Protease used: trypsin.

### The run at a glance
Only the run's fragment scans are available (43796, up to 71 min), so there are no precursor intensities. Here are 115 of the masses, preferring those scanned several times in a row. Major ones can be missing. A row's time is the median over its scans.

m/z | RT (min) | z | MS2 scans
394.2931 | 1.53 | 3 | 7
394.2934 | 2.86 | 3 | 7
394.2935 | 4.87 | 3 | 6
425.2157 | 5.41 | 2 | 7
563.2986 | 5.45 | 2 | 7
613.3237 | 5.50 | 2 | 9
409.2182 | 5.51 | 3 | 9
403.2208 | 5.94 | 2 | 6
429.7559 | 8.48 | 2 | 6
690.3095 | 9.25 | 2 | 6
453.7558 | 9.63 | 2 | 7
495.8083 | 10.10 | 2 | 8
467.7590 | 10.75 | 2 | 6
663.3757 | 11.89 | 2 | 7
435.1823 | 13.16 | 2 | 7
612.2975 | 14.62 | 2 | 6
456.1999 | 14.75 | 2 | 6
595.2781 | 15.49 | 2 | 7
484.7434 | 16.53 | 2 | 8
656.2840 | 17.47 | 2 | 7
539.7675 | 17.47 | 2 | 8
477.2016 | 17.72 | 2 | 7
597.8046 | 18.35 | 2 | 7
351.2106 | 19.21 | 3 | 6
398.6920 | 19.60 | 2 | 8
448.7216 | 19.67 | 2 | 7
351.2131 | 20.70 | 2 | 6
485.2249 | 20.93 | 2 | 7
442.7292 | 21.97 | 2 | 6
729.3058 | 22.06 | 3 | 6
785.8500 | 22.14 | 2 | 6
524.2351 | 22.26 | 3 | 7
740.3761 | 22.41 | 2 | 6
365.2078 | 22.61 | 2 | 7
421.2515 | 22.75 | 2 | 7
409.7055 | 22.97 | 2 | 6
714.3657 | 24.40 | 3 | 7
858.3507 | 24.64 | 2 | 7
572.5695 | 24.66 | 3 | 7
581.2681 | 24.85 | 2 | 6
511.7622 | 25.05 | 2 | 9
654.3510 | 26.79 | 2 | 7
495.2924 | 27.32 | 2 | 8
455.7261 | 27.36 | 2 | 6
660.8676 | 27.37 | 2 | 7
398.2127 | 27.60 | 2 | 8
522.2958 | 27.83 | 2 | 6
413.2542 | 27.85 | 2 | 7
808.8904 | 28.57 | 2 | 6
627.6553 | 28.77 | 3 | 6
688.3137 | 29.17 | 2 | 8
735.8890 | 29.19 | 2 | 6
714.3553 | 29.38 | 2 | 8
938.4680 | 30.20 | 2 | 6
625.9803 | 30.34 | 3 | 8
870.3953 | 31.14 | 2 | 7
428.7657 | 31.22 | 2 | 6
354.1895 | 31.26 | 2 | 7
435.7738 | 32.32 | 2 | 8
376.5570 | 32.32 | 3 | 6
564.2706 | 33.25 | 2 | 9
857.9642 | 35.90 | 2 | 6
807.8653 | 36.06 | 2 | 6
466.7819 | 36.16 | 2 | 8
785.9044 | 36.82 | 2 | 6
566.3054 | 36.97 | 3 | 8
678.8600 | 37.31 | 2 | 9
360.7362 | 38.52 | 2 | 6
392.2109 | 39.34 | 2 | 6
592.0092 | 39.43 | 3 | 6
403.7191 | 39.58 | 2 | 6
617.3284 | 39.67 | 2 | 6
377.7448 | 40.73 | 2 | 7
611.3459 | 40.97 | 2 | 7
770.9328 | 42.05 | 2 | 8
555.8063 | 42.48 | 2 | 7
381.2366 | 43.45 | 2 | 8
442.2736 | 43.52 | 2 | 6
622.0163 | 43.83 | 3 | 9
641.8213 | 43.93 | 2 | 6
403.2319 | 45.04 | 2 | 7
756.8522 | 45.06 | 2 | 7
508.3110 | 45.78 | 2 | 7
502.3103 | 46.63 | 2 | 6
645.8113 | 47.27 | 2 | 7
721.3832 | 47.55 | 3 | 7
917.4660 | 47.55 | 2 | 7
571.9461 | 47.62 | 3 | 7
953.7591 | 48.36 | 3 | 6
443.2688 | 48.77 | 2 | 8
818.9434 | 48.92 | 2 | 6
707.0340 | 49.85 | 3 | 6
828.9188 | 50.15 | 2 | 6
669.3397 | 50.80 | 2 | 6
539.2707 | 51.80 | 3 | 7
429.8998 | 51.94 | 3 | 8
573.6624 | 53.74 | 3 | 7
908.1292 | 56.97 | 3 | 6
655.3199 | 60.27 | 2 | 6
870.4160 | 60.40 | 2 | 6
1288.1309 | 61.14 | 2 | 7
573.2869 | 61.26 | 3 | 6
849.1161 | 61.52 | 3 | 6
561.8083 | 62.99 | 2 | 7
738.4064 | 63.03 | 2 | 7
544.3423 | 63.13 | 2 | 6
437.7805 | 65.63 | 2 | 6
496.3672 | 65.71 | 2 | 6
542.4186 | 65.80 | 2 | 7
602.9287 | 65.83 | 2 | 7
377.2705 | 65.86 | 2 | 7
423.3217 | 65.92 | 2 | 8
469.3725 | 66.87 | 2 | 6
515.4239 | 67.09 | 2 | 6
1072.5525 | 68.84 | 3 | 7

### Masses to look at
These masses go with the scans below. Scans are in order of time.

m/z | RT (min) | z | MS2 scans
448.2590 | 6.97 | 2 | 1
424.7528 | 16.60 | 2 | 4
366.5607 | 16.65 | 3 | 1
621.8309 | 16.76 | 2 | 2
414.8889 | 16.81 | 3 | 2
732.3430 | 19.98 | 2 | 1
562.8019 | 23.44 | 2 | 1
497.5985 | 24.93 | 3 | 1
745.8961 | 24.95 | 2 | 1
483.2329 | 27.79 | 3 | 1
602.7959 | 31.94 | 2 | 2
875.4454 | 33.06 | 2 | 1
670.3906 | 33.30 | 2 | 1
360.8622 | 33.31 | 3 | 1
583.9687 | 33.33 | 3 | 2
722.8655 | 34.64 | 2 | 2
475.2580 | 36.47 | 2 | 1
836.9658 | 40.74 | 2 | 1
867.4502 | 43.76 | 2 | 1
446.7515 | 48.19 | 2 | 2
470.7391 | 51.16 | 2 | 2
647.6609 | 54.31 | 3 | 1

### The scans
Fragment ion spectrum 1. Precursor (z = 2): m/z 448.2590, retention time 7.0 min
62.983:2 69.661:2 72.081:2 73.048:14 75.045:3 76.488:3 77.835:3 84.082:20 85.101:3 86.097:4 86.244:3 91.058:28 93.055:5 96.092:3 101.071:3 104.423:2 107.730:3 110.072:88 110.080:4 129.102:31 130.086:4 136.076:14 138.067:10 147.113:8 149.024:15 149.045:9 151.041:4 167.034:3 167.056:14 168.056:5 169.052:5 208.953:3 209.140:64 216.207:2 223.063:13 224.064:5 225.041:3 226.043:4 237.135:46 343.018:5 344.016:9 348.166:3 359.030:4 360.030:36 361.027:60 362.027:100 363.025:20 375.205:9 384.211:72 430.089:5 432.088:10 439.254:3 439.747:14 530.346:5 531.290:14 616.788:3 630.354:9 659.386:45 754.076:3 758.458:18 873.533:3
Explained peaks: y(1) +K = 147.113 | y(4) +NIR = 530.346 | y(5) +E = 659.386 | y(6) +V = 758.458 | b(2) +HV = 237.135 | b(6)^2 = 375.205 | y(1)-H2O = 129.102 | y(1)-NH3 = 130.086 | b(3)-H2O = 348.166 | a(2) = 209.140 | prec-H2O^2 = 439.254 | prec-NH3^2 = 439.747 | immonium V = 72.081 | immonium K-NH3 = 84.082 | immonium L/I = 86.097 | immonium H = 110.072
Peptide candidates:
  HVENIRK (low)

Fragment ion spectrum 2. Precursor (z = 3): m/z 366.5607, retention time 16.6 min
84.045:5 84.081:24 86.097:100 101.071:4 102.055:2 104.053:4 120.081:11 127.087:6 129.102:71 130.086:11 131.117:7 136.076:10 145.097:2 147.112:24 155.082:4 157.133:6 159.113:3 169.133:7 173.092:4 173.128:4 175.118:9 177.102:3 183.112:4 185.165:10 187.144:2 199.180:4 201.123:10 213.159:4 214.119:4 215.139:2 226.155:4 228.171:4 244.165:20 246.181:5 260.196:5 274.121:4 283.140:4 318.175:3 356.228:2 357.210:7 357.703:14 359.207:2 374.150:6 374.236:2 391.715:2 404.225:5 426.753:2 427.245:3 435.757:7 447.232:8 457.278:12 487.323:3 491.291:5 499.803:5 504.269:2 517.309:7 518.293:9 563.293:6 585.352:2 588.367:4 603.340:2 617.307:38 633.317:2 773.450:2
Explained peaks: y(1) +K = 147.112 | y(2) +V = 246.181 | y(3) +Q = 374.236 | y(4) +I = 487.323 | y(4)^2 = 244.165 | y(5) +T = 588.367 | y(7) +GQ = 773.450 | y(8)^2 +P = 435.757 | y(9)^2 +K = 499.803 | b(2) +VK = 228.171 | b(8)^2 = 426.753 | y(1)-H2O = 129.102 | y(1)-NH3 = 130.086 | y(3)-H2O = 356.228 | y(3)-NH3 = 357.210 | y(8)-NH3^2 = 427.245 | y(9)-NH3^2 = 491.291 | b(4)-NH3^2 = 183.112 | internal PGQ = 283.140 | immonium Q-NH3 = 84.045 | immonium K-NH3 = 84.081 | immonium L/I = 86.097 | immonium Q = 101.071
Peptide candidates:
  VKPGQTIQVK (high)

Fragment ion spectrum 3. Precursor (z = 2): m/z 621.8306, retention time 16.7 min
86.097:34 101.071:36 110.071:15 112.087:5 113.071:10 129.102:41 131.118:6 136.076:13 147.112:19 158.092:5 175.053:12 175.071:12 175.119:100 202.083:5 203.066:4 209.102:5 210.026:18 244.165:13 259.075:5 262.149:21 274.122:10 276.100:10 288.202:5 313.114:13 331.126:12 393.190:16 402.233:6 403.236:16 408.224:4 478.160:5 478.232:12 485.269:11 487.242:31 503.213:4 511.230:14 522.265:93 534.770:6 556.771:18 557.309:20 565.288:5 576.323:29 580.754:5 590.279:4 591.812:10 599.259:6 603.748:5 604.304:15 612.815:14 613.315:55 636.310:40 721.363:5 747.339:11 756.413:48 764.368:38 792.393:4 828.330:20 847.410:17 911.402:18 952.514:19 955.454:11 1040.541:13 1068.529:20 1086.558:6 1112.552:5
Explained peaks: y(1) +R = 175.119 | y(2) +L = 288.202 | y(6) = 756.413 | y(8)^2 +GR = 485.269 | y(9)^2 +C[+57.0215] = 565.288 | b(2) +IC[+57.0215] = 274.122 | b(4) +GR = 487.242 | b(6) +PH = 721.363 | b(7) +A = 792.393 | b(8) +Y = 955.454 | b(8)^2 = 478.232 | b(9) +L = 1068.529 | b(9)^2 = 534.770 | y(1)-NH3 = 158.092 | y(8)-NH3 = 952.514 | y(9)-NH3 = 1112.552 | y(9)-NH3^2 = 556.771 | a(9) = 1040.541 | prec-H2O^2 = 612.815 | prec-NH3^2 = 613.315 | internal HA = 209.102 | immonium L/I = 86.097 | immonium H = 110.071 | immonium R-NH3 = 112.087 | immonium Y = 136.076
Peptide candidates:
  IC[+57.0215]GRPHAYLR (high)

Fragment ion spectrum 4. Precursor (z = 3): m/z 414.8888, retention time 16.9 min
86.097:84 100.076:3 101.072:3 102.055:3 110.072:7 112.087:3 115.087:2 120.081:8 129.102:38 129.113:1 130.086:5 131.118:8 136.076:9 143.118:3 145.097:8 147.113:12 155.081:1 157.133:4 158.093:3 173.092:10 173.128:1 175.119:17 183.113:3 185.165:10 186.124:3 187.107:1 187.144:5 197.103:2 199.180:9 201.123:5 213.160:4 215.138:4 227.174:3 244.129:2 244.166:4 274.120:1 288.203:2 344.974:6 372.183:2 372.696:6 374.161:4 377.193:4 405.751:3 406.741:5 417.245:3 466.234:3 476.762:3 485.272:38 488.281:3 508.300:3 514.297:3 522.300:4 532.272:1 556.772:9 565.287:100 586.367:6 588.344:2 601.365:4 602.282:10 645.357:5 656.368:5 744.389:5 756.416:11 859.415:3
The same neutral mass as scan 3, in a different charge state and at about the same time. The peaks in common include scan 3's b(2), y(1), y(2), y(6), y(8)^2 and y(9)^2.
Explained peaks: y(1) +R = 175.119 | y(2) +L = 288.203 | y(4) +AY = 522.300 | y(6) +PH = 756.416 | y(8)^2 +GR = 485.272 | y(9)^2 +C[+57.0215] = 565.287 | y(9)^3 = 377.193 | b(2) +IC[+57.0215] = 274.120 | b(4)^2 +GR = 244.129 | y(1)-NH3 = 158.093 | y(8)-NH3^2 = 476.762 | y(9)-NH3^2 = 556.772 | internal C[+57.0215]GR = 374.161 | immonium L/I = 86.097 | immonium H = 110.072 | immonium R-NH3 = 112.087 | immonium R = 129.113 | immonium Y = 136.076
Peptide candidates:
  IC[+57.0215]GRPHAYLR (high)

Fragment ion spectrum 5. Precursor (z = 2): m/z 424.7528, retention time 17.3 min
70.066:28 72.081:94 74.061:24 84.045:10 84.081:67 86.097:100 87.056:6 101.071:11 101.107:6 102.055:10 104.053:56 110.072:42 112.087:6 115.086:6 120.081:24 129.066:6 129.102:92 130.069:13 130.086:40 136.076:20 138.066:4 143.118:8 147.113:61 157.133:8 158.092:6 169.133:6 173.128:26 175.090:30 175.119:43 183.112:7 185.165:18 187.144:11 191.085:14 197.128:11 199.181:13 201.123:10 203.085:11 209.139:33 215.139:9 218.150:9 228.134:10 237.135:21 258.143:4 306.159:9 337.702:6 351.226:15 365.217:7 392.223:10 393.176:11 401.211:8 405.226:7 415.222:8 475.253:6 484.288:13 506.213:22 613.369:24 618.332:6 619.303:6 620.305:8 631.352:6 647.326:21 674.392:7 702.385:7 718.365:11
Explained peaks: no assignments
Peptide candidates: no peptide assigned

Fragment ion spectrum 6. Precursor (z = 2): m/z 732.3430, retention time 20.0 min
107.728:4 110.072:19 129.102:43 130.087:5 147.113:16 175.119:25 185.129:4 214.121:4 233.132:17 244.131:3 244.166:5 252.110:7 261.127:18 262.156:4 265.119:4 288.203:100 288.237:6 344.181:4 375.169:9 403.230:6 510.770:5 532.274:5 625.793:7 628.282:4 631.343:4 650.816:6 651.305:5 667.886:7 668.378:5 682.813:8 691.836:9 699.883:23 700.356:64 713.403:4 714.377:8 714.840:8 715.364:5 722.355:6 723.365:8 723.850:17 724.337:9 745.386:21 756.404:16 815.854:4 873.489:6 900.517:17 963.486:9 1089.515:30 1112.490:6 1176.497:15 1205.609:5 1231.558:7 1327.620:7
Explained peaks: y(1) +R = 175.119 | y(2) +I = 288.203 | y(3) +D = 403.230 | y(4) +E = 532.274 | y(5) +V = 631.343 | y(6) +N = 745.386 | y(7) +K = 873.489 | y(8)^2 +M[+15.9949] = 510.770 | y(10)^2 +DD = 625.793 | y(11)^2 +N = 682.813 | b(2) +VN = 214.121 | b(10) = 1176.497 | y(11)-CH4SO^2 = 650.816 | b(10)-CH4SO = 1112.490
Peptide candidates:
  VNDDM[+15.9949]KNVEDIR (high)

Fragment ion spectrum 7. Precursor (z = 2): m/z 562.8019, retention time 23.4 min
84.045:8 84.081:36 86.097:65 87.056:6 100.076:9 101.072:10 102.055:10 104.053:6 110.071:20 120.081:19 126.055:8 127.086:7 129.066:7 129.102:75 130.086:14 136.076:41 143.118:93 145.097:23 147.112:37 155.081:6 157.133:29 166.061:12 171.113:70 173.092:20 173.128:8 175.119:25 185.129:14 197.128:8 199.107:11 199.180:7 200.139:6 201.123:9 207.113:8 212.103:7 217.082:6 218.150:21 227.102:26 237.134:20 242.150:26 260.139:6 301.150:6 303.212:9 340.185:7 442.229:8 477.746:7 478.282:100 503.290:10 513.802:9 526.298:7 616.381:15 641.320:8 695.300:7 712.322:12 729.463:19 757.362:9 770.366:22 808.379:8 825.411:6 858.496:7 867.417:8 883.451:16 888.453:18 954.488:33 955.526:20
Explained peaks: no assignments
Peptide candidates: unassigned

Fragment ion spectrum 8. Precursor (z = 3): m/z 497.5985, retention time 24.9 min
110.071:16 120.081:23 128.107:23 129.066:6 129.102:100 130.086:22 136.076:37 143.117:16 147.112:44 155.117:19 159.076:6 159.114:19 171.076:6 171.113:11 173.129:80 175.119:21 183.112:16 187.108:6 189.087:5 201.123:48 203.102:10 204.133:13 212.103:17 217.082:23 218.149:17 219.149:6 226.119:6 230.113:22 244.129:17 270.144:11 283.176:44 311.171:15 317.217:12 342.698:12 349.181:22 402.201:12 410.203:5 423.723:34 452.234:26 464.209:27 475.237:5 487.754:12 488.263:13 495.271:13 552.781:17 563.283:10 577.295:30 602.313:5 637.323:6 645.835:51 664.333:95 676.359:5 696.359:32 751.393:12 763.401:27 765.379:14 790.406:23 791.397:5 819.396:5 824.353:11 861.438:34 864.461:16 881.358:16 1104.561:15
Explained peaks: y(1) +R = 175.119 | y(3) +SS = 349.181 | y(4) +D = 464.209 | y(5) +L = 577.295 | y(6) +V = 676.359 | y(7) +N = 790.406 | y(8) +A = 861.438 | y(9)^2 +K = 495.271 | y(10) +D = 1104.561 | y(10)^2 = 552.781 | y(11)^2 +V = 602.313 | y(12)^2 +S = 645.835 | y(13)^2 +T = 696.359 | b(2) +VT = 201.123 | y(12)-NH3^2 = 637.323 | b(2)-H2O = 183.112 | b(3)-H2O = 270.144 | b(11)-NH3^2 = 563.283 | a(2) = 173.129
Peptide candidates:
  VTSVDKANVLDSSR (high)

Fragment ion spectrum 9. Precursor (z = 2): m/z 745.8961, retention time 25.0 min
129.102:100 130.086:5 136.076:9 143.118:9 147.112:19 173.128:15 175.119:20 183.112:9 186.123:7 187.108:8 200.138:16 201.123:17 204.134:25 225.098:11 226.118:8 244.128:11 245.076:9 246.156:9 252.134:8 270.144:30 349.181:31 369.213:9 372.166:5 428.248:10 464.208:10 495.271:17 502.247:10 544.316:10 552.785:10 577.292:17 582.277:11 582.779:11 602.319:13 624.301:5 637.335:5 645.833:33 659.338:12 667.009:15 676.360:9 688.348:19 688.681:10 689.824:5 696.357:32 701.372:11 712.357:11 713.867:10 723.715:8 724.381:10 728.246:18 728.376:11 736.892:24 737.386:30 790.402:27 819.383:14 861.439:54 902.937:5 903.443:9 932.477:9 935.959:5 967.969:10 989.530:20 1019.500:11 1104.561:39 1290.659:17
The same neutral mass as scan 8, at another charge and at about the same time. Shared peaks include scan 8's y(7), y(8), y(9)^2, y(10), y(10)^2, y(11)^2, y(12)^2 and y(13)^2.
Explained peaks: y(1) +R = 175.119 | y(3) +SS = 349.181 | y(4) +D = 464.208 | y(5) +L = 577.292 | y(6) +V = 676.360 | y(7) +N = 790.402 | y(8) +A = 861.439 | y(9) +K = 989.530 | y(9)^2 = 495.271 | y(10) +D = 1104.561 | y(10)^2 = 552.785 | y(11)^2 +V = 602.319 | y(12) +S = 1290.659 | y(12)^2 = 645.833 | y(13)^2 +T = 696.357 | b(2) +VT = 201.123 | b(5) +SVD = 502.247 | y(6)-NH3 = 659.338 | b(2)-H2O = 183.112 | b(3)-H2O = 270.144 | b(4)-H2O = 369.213 | a(2) = 173.128 | prec-H2O^2 = 736.892 | internal SV = 187.108 | internal KA = 200.138 | internal DK = 244.128
Peptide candidates:
  VTSVDKANVLDSSR (high)

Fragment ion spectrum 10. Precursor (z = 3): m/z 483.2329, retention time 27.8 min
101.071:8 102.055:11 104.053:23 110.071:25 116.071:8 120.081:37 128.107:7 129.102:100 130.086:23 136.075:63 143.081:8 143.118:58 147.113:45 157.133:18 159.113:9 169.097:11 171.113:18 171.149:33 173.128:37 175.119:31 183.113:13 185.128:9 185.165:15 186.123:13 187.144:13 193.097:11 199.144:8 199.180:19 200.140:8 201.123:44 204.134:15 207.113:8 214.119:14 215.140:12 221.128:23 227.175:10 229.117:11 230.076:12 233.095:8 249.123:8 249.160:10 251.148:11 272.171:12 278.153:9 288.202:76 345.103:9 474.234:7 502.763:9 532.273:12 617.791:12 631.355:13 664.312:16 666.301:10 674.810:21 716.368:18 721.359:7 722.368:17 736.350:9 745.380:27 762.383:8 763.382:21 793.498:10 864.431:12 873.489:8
Against scan 6, this peptide measures about 15.99 Da lighter. The peaks in common include scan 6's b(2), y(1), y(2), y(4) and y(6). Shifted by that mass, divided by the ion's charge: scan 6's y(8)^2 to 502.763, y(10)^2 to 617.791, y(11)^2 to 674.810.
Explained peaks: y(1) +R = 175.119 | y(2) +I = 288.202 | y(4) +ED = 532.273 | y(6) +NV = 745.380 | y(8)^2 +MK = 502.763 | y(10)^2 +DD = 617.791 | y(11)^2 +N = 674.810 | b(2) +VN = 214.119 | y(11)-NH3^2 = 666.301 | a(2) = 186.123 | internal NDD = 345.103 | immonium E = 102.055 | immonium M = 104.053
Peptide candidates:
  VNDDMKNVEDIR (high)

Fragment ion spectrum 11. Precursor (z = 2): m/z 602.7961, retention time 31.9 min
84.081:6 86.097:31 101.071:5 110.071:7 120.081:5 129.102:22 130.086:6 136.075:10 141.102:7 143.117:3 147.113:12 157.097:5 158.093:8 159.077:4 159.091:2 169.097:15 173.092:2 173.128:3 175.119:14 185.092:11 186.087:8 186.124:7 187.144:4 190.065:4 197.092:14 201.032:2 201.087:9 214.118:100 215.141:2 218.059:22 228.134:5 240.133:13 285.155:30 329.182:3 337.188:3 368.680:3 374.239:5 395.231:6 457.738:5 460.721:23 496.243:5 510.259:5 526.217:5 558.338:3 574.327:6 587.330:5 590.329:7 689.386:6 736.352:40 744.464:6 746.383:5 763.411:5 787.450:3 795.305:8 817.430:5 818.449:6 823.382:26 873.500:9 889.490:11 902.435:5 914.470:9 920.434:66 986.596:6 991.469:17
Explained peaks: y(1) +K = 147.113 | y(3) +TF = 395.231 | y(4) +D = 510.259 | y(6) +PE = 736.352 | y(6)^2 = 368.680 | y(7) +S = 823.382 | y(8) +P = 920.434 | y(8)^2 = 460.721 | y(9) +A = 991.469 | y(9)^2 = 496.243 | b(2) +VN = 214.118 | b(3) +A = 285.155 | y(1)-H2O = 129.102 | y(1)-NH3 = 130.086 | b(2)-NH3 = 197.092 | a(2) = 186.124 | internal AP-CO = 141.102 | internal PS-CO = 157.097 | internal NA-CO = 158.093 | internal AP = 169.097 | internal PS = 185.092 | internal NA = 186.087 | internal PSPED = 526.217 | immonium K-NH3 = 84.081 | immonium F = 120.081
Peptide candidates:
  VNAPSPEDTFK (high)

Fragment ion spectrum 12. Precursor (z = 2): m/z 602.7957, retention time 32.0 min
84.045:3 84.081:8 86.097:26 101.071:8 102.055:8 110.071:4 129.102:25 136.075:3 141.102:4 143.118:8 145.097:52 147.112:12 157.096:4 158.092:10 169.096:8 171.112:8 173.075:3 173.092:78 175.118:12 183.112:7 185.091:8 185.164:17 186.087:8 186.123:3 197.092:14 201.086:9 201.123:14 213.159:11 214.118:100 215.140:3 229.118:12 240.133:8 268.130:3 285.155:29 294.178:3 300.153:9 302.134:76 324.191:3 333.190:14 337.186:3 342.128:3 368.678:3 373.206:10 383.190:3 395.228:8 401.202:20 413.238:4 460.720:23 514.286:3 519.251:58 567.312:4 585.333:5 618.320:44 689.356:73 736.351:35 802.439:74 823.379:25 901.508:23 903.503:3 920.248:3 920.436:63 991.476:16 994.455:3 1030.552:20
Same precursor as scan 11 and at about the same time. The peaks in common include scan 11's y(1), y(3), y(6), y(6)^2, y(7), y(8), y(8)^2 and y(9).
Explained peaks: y(1) +K = 147.112 | y(2) +F = 294.178 | y(3) +T = 395.228 | y(6) +PED = 736.351 | y(6)^2 = 368.678 | y(7) +S = 823.379 | y(8) +P = 920.436 | y(8)^2 = 460.720 | y(9) +A = 991.476 | b(2) +VN = 214.118 | b(3) +A = 285.155 | y(1)-H2O = 129.102 | b(2)-NH3 = 197.092 | b(3)-NH3 = 268.130 | a(2) = 186.123 | internal PED = 342.128 | immonium E-H2O = 84.045 | immonium K-NH3 = 84.081 | immonium E = 102.055
Peptide candidates:
  VNAPSPEDTFK (high)
Apparently also in the isolation window: TAEVLAVGEGTR, charge 2, m/z 601.82; its peaks: b(2) = 173.092 | y(1) = 175.118 | b(3) = 302.134 | y(3) = 333.190 | b(4) = 401.202 | b(5) = 514.286 | y(5) = 519.251 | y(6) = 618.320 | y(7) = 689.356 | y(8) = 802.439 | y(9) = 901.508 | y(10) = 1030.552

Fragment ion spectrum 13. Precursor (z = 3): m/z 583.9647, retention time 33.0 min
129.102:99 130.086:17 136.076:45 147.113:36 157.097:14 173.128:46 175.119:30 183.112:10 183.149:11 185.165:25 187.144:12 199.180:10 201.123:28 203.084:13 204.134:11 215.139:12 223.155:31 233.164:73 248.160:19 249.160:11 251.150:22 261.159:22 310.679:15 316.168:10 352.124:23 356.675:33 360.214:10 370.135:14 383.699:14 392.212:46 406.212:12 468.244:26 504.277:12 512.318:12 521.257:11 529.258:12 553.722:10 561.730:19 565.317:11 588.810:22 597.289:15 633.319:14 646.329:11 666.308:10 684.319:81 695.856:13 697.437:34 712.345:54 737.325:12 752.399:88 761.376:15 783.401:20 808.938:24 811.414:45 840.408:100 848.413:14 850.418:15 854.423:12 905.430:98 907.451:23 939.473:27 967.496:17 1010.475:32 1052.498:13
Explained peaks: y(1) +K = 147.113 | y(2) +T = 248.160 | y(4) +GY = 468.244 | y(5) +E = 597.289 | y(6) +S = 684.319 | y(8) +GV = 840.408 | y(9) +V = 939.473 | b(2) +SL = 201.123 | b(6) = 712.345 | b(6)^2 = 356.675 | b(7) +V = 811.414 | b(7)^2 = 406.212 | b(9) +VG = 967.496 | y(1)-H2O = 129.102 | y(1)-NH3 = 130.086 | y(6)-H2O = 666.308 | b(2)-H2O = 183.112 | b(12)-NH3^2 = 633.319 | a(2) = 173.128 | immonium Y = 136.076
Peptide candidates:
  SLIHNM[+15.9949]VVGVSEGYTK (high)

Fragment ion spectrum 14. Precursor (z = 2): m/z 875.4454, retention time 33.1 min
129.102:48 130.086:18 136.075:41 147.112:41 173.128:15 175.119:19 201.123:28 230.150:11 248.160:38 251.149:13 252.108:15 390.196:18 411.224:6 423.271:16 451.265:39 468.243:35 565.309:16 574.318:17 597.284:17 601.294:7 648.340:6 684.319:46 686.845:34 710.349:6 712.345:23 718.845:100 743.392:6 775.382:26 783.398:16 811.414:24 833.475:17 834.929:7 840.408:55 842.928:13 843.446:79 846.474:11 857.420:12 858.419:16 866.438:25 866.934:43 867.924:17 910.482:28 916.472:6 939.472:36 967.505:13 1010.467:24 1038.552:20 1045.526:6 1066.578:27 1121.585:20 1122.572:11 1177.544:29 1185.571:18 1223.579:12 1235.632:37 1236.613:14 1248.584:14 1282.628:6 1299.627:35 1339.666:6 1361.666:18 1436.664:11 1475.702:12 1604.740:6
Same neutral mass as scan 13, at another charge and at about the same time. Shared peaks include that scan's b(9), y(1), y(2), y(4), y(5), y(6), y(8) and y(9).
Explained peaks: y(1) +K = 147.112 | y(2) +T = 248.160 | y(3) +Y = 411.224 | y(4) +G = 468.243 | y(5) +E = 597.284 | y(6) +S = 684.319 | y(7) +V = 783.398 | y(8) +G = 840.408 | y(9) +V = 939.472 | y(10) +V = 1038.552 | y(11) +M[+15.9949] = 1185.571 | y(12) +N = 1299.627 | y(13) +H = 1436.664 | y(13)^2 = 718.845 | y(14)^2 +I = 775.382 | b(2) +SL = 201.123 | b(4) +IH = 451.265 | b(5) +N = 565.309 | b(6) +M[+15.9949] = 712.345 | b(7) +V = 811.414 | b(8) +V = 910.482 | b(9) +G = 967.505 | b(10) +V = 1066.578 | b(12) +SE = 1282.628 | b(13) +G = 1339.666 | y(1)-H2O = 129.102 | y(1)-NH3 = 130.086 | y(2)-H2O = 230.150 | y(11)-CH4SO = 1121.585 | y(12)-CH4SO = 1235.632 | y(13)-CH4SO^2 = 686.845 | y(14)-CH4SO^2 = 743.392 | a(2) = 173.128 | a(4) = 423.271 | prec-CH4SO^2 = 843.446 | prec-H2O^2 = 866.438 | prec-NH3^2 = 866.934 | internal IH = 251.149 | internal HN = 252.108 | immonium Y = 136.075
Peptide candidates:
  SLIHNM[+15.9949]VVGVSEGYTK (high)

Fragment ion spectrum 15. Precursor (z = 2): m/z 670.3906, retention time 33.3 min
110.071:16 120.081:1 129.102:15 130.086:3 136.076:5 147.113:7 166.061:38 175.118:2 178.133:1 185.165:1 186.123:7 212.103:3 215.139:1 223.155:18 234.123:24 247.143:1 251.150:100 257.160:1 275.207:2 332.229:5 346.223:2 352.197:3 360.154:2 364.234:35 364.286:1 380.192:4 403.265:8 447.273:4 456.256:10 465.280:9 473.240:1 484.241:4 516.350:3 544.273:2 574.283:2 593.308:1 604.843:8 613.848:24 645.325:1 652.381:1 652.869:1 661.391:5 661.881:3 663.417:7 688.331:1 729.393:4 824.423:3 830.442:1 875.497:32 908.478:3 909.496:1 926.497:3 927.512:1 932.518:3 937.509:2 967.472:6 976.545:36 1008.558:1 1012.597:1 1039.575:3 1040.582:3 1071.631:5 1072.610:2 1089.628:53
Explained peaks: y(1) +K = 147.113 | y(2) +K = 275.207 | y(3) +G = 332.229 | y(4) +A = 403.265 | y(5) +I = 516.350 | y(6) +F = 663.417 | y(8) +PD = 875.497 | y(9) +T = 976.545 | y(10) +L = 1089.628 | y(11)^2 +H = 613.848 | b(2) +IH = 251.150 | b(3) +L = 364.234 | b(4) +T = 465.280 | b(7) +PDF = 824.423 | b(8) +I = 937.509 | b(9) +A = 1008.558 | y(1)-H2O = 129.102 | y(1)-NH3 = 130.086 | y(10)-NH3 = 1072.610 | y(11)-H2O^2 = 604.843 | b(3)-H2O = 346.223 | b(4)-H2O = 447.273 | a(2) = 223.155 | prec-NH3^2 = 661.881 | internal GK = 186.123 | internal LT = 215.139 | internal AGK = 257.160 | internal HLT = 352.197 | internal PDF = 360.154 | internal PDFI = 473.240 | internal PDFIA = 544.273 | immonium H = 110.071 | immonium F = 120.081
Peptide candidates:
  IHLTPDFIAGKK (high)

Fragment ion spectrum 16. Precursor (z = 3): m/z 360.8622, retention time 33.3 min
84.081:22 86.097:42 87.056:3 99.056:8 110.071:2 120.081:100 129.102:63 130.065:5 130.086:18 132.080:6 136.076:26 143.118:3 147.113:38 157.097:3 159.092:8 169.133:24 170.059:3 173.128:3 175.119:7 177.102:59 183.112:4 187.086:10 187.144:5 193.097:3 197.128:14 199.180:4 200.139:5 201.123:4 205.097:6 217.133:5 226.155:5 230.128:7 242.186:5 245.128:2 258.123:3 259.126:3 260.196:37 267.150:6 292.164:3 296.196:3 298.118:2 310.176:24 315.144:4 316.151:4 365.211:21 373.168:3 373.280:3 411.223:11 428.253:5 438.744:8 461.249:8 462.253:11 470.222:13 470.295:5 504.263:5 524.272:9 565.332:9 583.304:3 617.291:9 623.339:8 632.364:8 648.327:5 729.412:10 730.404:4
Explained peaks: y(1) +K = 147.113 | y(2) +L = 260.196 | y(4) +ED = 504.263 | y(5) +K = 632.364 | y(6) +P = 729.412 | y(6)^2 = 365.211 | y(7)^2 +F = 438.744 | b(2) +GF = 205.097 | y(1)-H2O = 129.102 | y(1)-NH3 = 130.086 | y(2)-H2O = 242.186 | b(2)-H2O = 187.086 | a(2) = 177.102 | internal FP-CO = 217.133 | internal PK = 226.155 | internal FP = 245.128 | internal PKED = 470.222 | internal PKEDL = 583.304 | immonium K-NH3 = 84.081 | immonium L/I = 86.097 | immonium F = 120.081
Peptide candidates:
  GFFPKEDLK (high)

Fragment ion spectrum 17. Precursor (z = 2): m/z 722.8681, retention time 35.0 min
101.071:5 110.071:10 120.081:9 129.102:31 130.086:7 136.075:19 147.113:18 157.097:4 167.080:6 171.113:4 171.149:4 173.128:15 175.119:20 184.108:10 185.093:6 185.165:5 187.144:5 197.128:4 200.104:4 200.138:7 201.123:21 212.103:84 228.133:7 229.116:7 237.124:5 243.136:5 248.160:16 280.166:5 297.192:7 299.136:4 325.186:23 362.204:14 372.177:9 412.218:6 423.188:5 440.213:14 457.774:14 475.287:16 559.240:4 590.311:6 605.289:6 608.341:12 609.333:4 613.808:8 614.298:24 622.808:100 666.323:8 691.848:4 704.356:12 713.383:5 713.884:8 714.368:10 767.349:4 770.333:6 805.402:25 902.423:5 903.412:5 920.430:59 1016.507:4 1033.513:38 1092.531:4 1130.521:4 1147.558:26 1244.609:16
Explained peaks: y(1) +K = 147.113 | y(2) +T = 248.160 | y(3) +N = 362.204 | y(4) +L = 475.287 | y(5) +D = 590.311 | y(6) +N = 704.356 | y(7) +T = 805.402 | y(8) +D = 920.430 | y(9) +I = 1033.513 | y(10) +N = 1147.558 | y(11) +P = 1244.609 | y(11)^2 = 622.808 | y(12)^2 +S = 666.323 | b(2) +LS = 201.123 | b(4) +PN = 412.218 | y(1)-H2O = 129.102 | y(1)-NH3 = 130.086 | y(8)-H2O = 902.423 | y(10)-NH3 = 1130.521 | y(11)-H2O^2 = 613.808 | y(11)-NH3^2 = 614.298 | b(3)-H2O = 280.166 | a(2) = 173.128 | internal SP-CO = 157.097 | internal SP-H2O = 167.080 | internal PN-CO = 184.108 | internal SP = 185.093 | internal NI-CO = 200.138 | internal PN = 212.103 | internal NI = 228.133 | internal ID = 229.116 | internal SPN = 299.136 | internal PNI = 325.186 | internal PNID = 440.213
Peptide candidates:
  LSPNIDTNDLNTK (high)

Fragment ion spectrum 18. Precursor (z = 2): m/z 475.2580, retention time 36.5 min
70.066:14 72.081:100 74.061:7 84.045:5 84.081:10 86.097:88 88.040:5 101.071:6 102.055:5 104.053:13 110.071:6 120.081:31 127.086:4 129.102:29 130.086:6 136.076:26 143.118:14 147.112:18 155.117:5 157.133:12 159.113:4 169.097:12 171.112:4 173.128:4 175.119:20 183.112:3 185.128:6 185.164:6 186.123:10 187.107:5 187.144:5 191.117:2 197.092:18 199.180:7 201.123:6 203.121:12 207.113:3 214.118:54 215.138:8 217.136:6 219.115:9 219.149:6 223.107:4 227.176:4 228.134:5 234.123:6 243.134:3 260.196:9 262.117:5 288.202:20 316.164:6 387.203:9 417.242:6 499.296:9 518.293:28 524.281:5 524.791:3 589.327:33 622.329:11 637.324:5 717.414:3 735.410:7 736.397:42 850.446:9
Explained peaks: y(1) +R = 175.119 | y(2) +L = 288.202 | y(3) +E = 417.242 | y(4) +T = 518.293 | y(5) +A = 589.327 | y(6) +F = 736.397 | y(7) +N = 850.446 | b(2) +VN = 214.118 | b(2)-NH3 = 197.092 | a(2) = 186.123 | internal EL-CO = 215.138 | internal NF-CO = 234.123 | internal EL = 243.134 | internal NF = 262.117 | immonium V = 72.081 | immonium T = 74.061 | immonium E-H2O = 84.045 | immonium L/I = 86.097 | immonium E = 102.055 | immonium F = 120.081
Peptide candidates:
  VNFATELR (high)

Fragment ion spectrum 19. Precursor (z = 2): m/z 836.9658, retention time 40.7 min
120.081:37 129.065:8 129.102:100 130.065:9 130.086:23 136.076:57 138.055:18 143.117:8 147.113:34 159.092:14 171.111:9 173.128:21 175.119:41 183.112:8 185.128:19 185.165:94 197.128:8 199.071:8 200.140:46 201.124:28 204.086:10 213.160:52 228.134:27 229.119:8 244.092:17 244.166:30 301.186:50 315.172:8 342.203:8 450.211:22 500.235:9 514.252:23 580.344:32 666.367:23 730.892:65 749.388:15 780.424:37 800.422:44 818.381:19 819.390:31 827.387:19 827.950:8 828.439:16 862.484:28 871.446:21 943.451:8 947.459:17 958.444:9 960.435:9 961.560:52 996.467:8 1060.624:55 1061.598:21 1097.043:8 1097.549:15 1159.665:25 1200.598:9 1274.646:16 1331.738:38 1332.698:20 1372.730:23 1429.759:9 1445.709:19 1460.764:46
Explained peaks: y(1) +K = 147.113 | y(2) +P = 244.166 | y(3) +G = 301.186 | y(6) +RYE = 749.388 | y(7) +I = 862.484 | y(8) +V = 961.560 | y(9) +V = 1060.624 | y(10) +V = 1159.665 | y(10)^2 = 580.344 | y(12) +GD = 1331.738 | y(12)^2 = 666.367 | y(13) +E = 1460.764 | y(13)^2 = 730.892 | y(14)^2 +V = 780.424 | b(2) +IV = 213.160 | b(3) +E = 342.203 | b(5) +GD = 514.252 | b(12) = 1372.730 | b(13) +G = 1429.759 | y(1)-H2O = 129.102 | y(1)-NH3 = 130.086 | a(2) = 185.165 | prec-H2O^2 = 827.950 | internal VE-CO = 201.124 | internal VE = 229.119 | immonium Y = 136.076
Peptide candidates:
  IVEGDVVVIRYEGPK (high)

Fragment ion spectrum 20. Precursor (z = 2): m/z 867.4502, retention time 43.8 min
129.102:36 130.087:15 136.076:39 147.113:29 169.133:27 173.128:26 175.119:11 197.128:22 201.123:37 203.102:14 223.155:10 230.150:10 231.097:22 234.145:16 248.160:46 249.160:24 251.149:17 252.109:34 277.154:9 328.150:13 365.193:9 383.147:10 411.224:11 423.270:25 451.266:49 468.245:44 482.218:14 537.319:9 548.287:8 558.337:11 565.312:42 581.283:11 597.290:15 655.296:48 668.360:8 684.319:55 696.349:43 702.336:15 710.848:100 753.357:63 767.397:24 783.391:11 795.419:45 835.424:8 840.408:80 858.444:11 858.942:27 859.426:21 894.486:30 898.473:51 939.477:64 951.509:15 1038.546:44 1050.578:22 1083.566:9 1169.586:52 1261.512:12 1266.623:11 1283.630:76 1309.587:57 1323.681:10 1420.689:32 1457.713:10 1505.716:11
Against scan 13, this peptide measures about 15.99 Da lighter. The peaks in common include that scan's b(2), y(1), y(2), y(4), y(5), y(6), y(8) and y(9). Moved by the same mass: that scan's b(6) to 696.349, b(7) to 795.419, b(9) to 951.509.
Explained peaks: y(1) +K = 147.113 | y(2) +T = 248.160 | y(3) +Y = 411.224 | y(4) +G = 468.245 | y(5) +E = 597.290 | y(6) +S = 684.319 | y(7) +V = 783.391 | y(8) +G = 840.408 | y(9) +V = 939.477 | y(10) +V = 1038.546 | y(11) +M = 1169.586 | y(12) +N = 1283.630 | y(13) +H = 1420.689 | y(13)^2 = 710.848 | y(14)^2 +I = 767.397 | b(2) +SL = 201.123 | b(4) +IH = 451.266 | b(5) +N = 565.312 | b(6) +M = 696.349 | b(7) +V = 795.419 | b(8) +V = 894.486 | b(9) +G = 951.509 | b(10) +V = 1050.578 | b(13) +SEG = 1323.681 | y(1)-H2O = 129.102 | y(1)-NH3 = 130.087 | y(2)-H2O = 230.150 | y(13)-NH3^2 = 702.336 | b(5)-NH3 = 548.287 | a(2) = 173.128 | a(4) = 423.270 | prec-H2O^2 = 858.444 | prec-NH3^2 = 858.942 | internal IH-CO = 223.155 | internal IH = 251.149 | internal HN = 252.109 | internal IHN = 365.193 | internal HNM = 383.147 | internal HNMV = 482.218 | immonium Y = 136.076
Peptide candidates:
  SLIHNMVVGVSEGYTK (high)

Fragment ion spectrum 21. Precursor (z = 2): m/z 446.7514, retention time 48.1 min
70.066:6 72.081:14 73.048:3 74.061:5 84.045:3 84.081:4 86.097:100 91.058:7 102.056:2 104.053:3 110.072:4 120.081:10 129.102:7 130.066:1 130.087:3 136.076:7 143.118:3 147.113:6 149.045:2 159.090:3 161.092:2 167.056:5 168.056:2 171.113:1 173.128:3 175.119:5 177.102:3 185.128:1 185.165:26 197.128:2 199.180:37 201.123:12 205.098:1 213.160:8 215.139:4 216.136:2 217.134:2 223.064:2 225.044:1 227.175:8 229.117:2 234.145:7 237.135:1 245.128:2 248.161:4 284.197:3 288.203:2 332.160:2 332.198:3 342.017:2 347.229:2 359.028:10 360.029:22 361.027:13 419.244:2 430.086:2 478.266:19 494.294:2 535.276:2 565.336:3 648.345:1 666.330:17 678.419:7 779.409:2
Explained peaks: y(1) +K = 147.113 | y(2) +S = 234.145 | y(4) +PF = 478.266 | y(6) +GM = 666.330 | y(7) +L = 779.409 | b(2) +LL = 227.175 | b(3) +G = 284.197 | y(1)-H2O = 129.102 | y(1)-NH3 = 130.087 | y(2)-H2O = 216.136 | a(2) = 199.180 | internal LG-CO = 143.118 | internal LG = 171.113 | internal PF-CO = 217.134 | internal PF = 245.128 | internal PFS = 332.160 | immonium P = 70.066 | immonium K-NH3 = 84.081 | immonium L/I = 86.097 | immonium M = 104.053 | immonium F = 120.081
Peptide candidates:
  LLGMPFSK (high)

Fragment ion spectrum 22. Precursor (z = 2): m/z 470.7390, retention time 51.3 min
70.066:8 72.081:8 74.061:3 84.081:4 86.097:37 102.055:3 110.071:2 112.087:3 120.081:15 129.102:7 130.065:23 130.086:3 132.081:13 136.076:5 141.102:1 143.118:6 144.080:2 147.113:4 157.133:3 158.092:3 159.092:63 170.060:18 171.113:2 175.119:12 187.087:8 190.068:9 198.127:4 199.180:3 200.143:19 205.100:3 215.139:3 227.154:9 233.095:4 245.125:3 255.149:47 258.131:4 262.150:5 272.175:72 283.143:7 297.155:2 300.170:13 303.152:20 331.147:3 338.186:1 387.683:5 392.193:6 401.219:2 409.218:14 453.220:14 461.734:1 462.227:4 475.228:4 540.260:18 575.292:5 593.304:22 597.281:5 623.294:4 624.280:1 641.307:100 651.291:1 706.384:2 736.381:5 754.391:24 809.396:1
Explained peaks: y(1) +R = 175.119 | y(2) +S = 262.150 | y(3) +F = 409.218 | y(4) +M = 540.260 | y(5) +T = 641.307 | y(6) +L = 754.391 | b(2) +WL = 300.170 | b(3) +T = 401.219 | y(1)-NH3 = 158.092 | y(2)-NH3 = 245.125 | y(3)-NH3 = 392.193 | y(5)-H2O = 623.294 | y(5)-NH3 = 624.280 | y(6)-H2O = 736.381 | a(2) = 272.175 | prec-H2O^2 = 461.734 | prec-NH3^2 = 462.227 | internal TM-CO = 205.100 | internal LT = 215.139 | internal TM = 233.095 | immonium T = 74.061 | immonium L/I = 86.097 | immonium R-NH3 = 112.087 | immonium F = 120.081 | immonium W = 159.092
Peptide candidates:
  WLTMFSR (high)

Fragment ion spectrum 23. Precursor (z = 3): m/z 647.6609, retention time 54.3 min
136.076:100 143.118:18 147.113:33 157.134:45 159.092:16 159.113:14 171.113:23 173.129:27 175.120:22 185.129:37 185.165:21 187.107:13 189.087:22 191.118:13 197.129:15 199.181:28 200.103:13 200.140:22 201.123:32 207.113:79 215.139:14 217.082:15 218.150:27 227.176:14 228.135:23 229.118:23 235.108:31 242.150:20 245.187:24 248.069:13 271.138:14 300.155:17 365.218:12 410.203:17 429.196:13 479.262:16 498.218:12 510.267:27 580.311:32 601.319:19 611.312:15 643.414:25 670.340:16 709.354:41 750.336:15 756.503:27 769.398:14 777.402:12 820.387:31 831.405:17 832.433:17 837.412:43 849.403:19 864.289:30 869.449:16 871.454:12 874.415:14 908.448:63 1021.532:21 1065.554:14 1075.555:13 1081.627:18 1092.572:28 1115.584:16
Explained peaks: y(1) +K = 147.113 | y(2) +A = 218.150 | y(3) +F = 365.218 | y(4) +N = 479.262 | y(5) +T = 580.311 | y(6) +E = 709.354 | y(7) +Q = 837.412 | y(8) +A = 908.448 | y(9) +L = 1021.532 | y(10) +A = 1092.572 | b(2) +AY = 235.108 | b(7) = 750.336 | b(8) +V = 849.403 | y(2)-H2O = 200.140 | y(2)-NH3 = 201.123 | y(7)-NH3 = 820.387 | y(7)-H2O^2 = 410.203 | a(2) = 207.113 | internal AV-CO = 143.118 | internal AL-CO = 157.134 | internal SV-CO = 159.113 | internal AV = 171.113 | internal AL = 185.129 | internal SV = 187.107 | internal AQ = 200.103 | internal VE = 229.118 | internal AVA = 242.150 | internal EAV = 300.155 | internal VEEA = 429.196 | immonium Y = 136.076
Peptide candidates:
  AYSVEEAVALAQETNFAK (high)

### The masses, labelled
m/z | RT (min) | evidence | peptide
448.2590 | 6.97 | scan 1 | HVENIRK (only a guess)
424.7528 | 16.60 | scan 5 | no label
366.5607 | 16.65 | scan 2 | VKPGQTIQVK
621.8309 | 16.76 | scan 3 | IC[+57.0215]GRPHAYLR
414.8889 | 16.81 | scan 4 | IC[+57.0215]GRPHAYLR
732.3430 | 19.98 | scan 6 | VNDDM[+15.9949]KNVEDIR
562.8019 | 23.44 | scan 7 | no label
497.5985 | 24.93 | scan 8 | VTSVDKANVLDSSR
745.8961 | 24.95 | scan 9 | VTSVDKANVLDSSR
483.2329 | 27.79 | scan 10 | VNDDMKNVEDIR
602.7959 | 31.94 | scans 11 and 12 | VNAPSPEDTFK
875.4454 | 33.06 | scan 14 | SLIHNM[+15.9949]VVGVSEGYTK
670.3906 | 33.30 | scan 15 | IHLTPDFIAGKK
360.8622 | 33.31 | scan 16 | GFFPKEDLK
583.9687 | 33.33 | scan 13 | SLIHNM[+15.9949]VVGVSEGYTK
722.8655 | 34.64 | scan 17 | LSPNIDTNDLNTK
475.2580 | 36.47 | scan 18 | VNFATELR
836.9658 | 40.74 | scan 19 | IVEGDVVVIRYEGPK
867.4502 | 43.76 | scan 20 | SLIHNMVVGVSEGYTK
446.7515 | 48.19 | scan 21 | LLGMPFSK
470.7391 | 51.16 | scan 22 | WLTMFSR
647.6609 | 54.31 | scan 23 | AYSVEEAVALAQETNFAK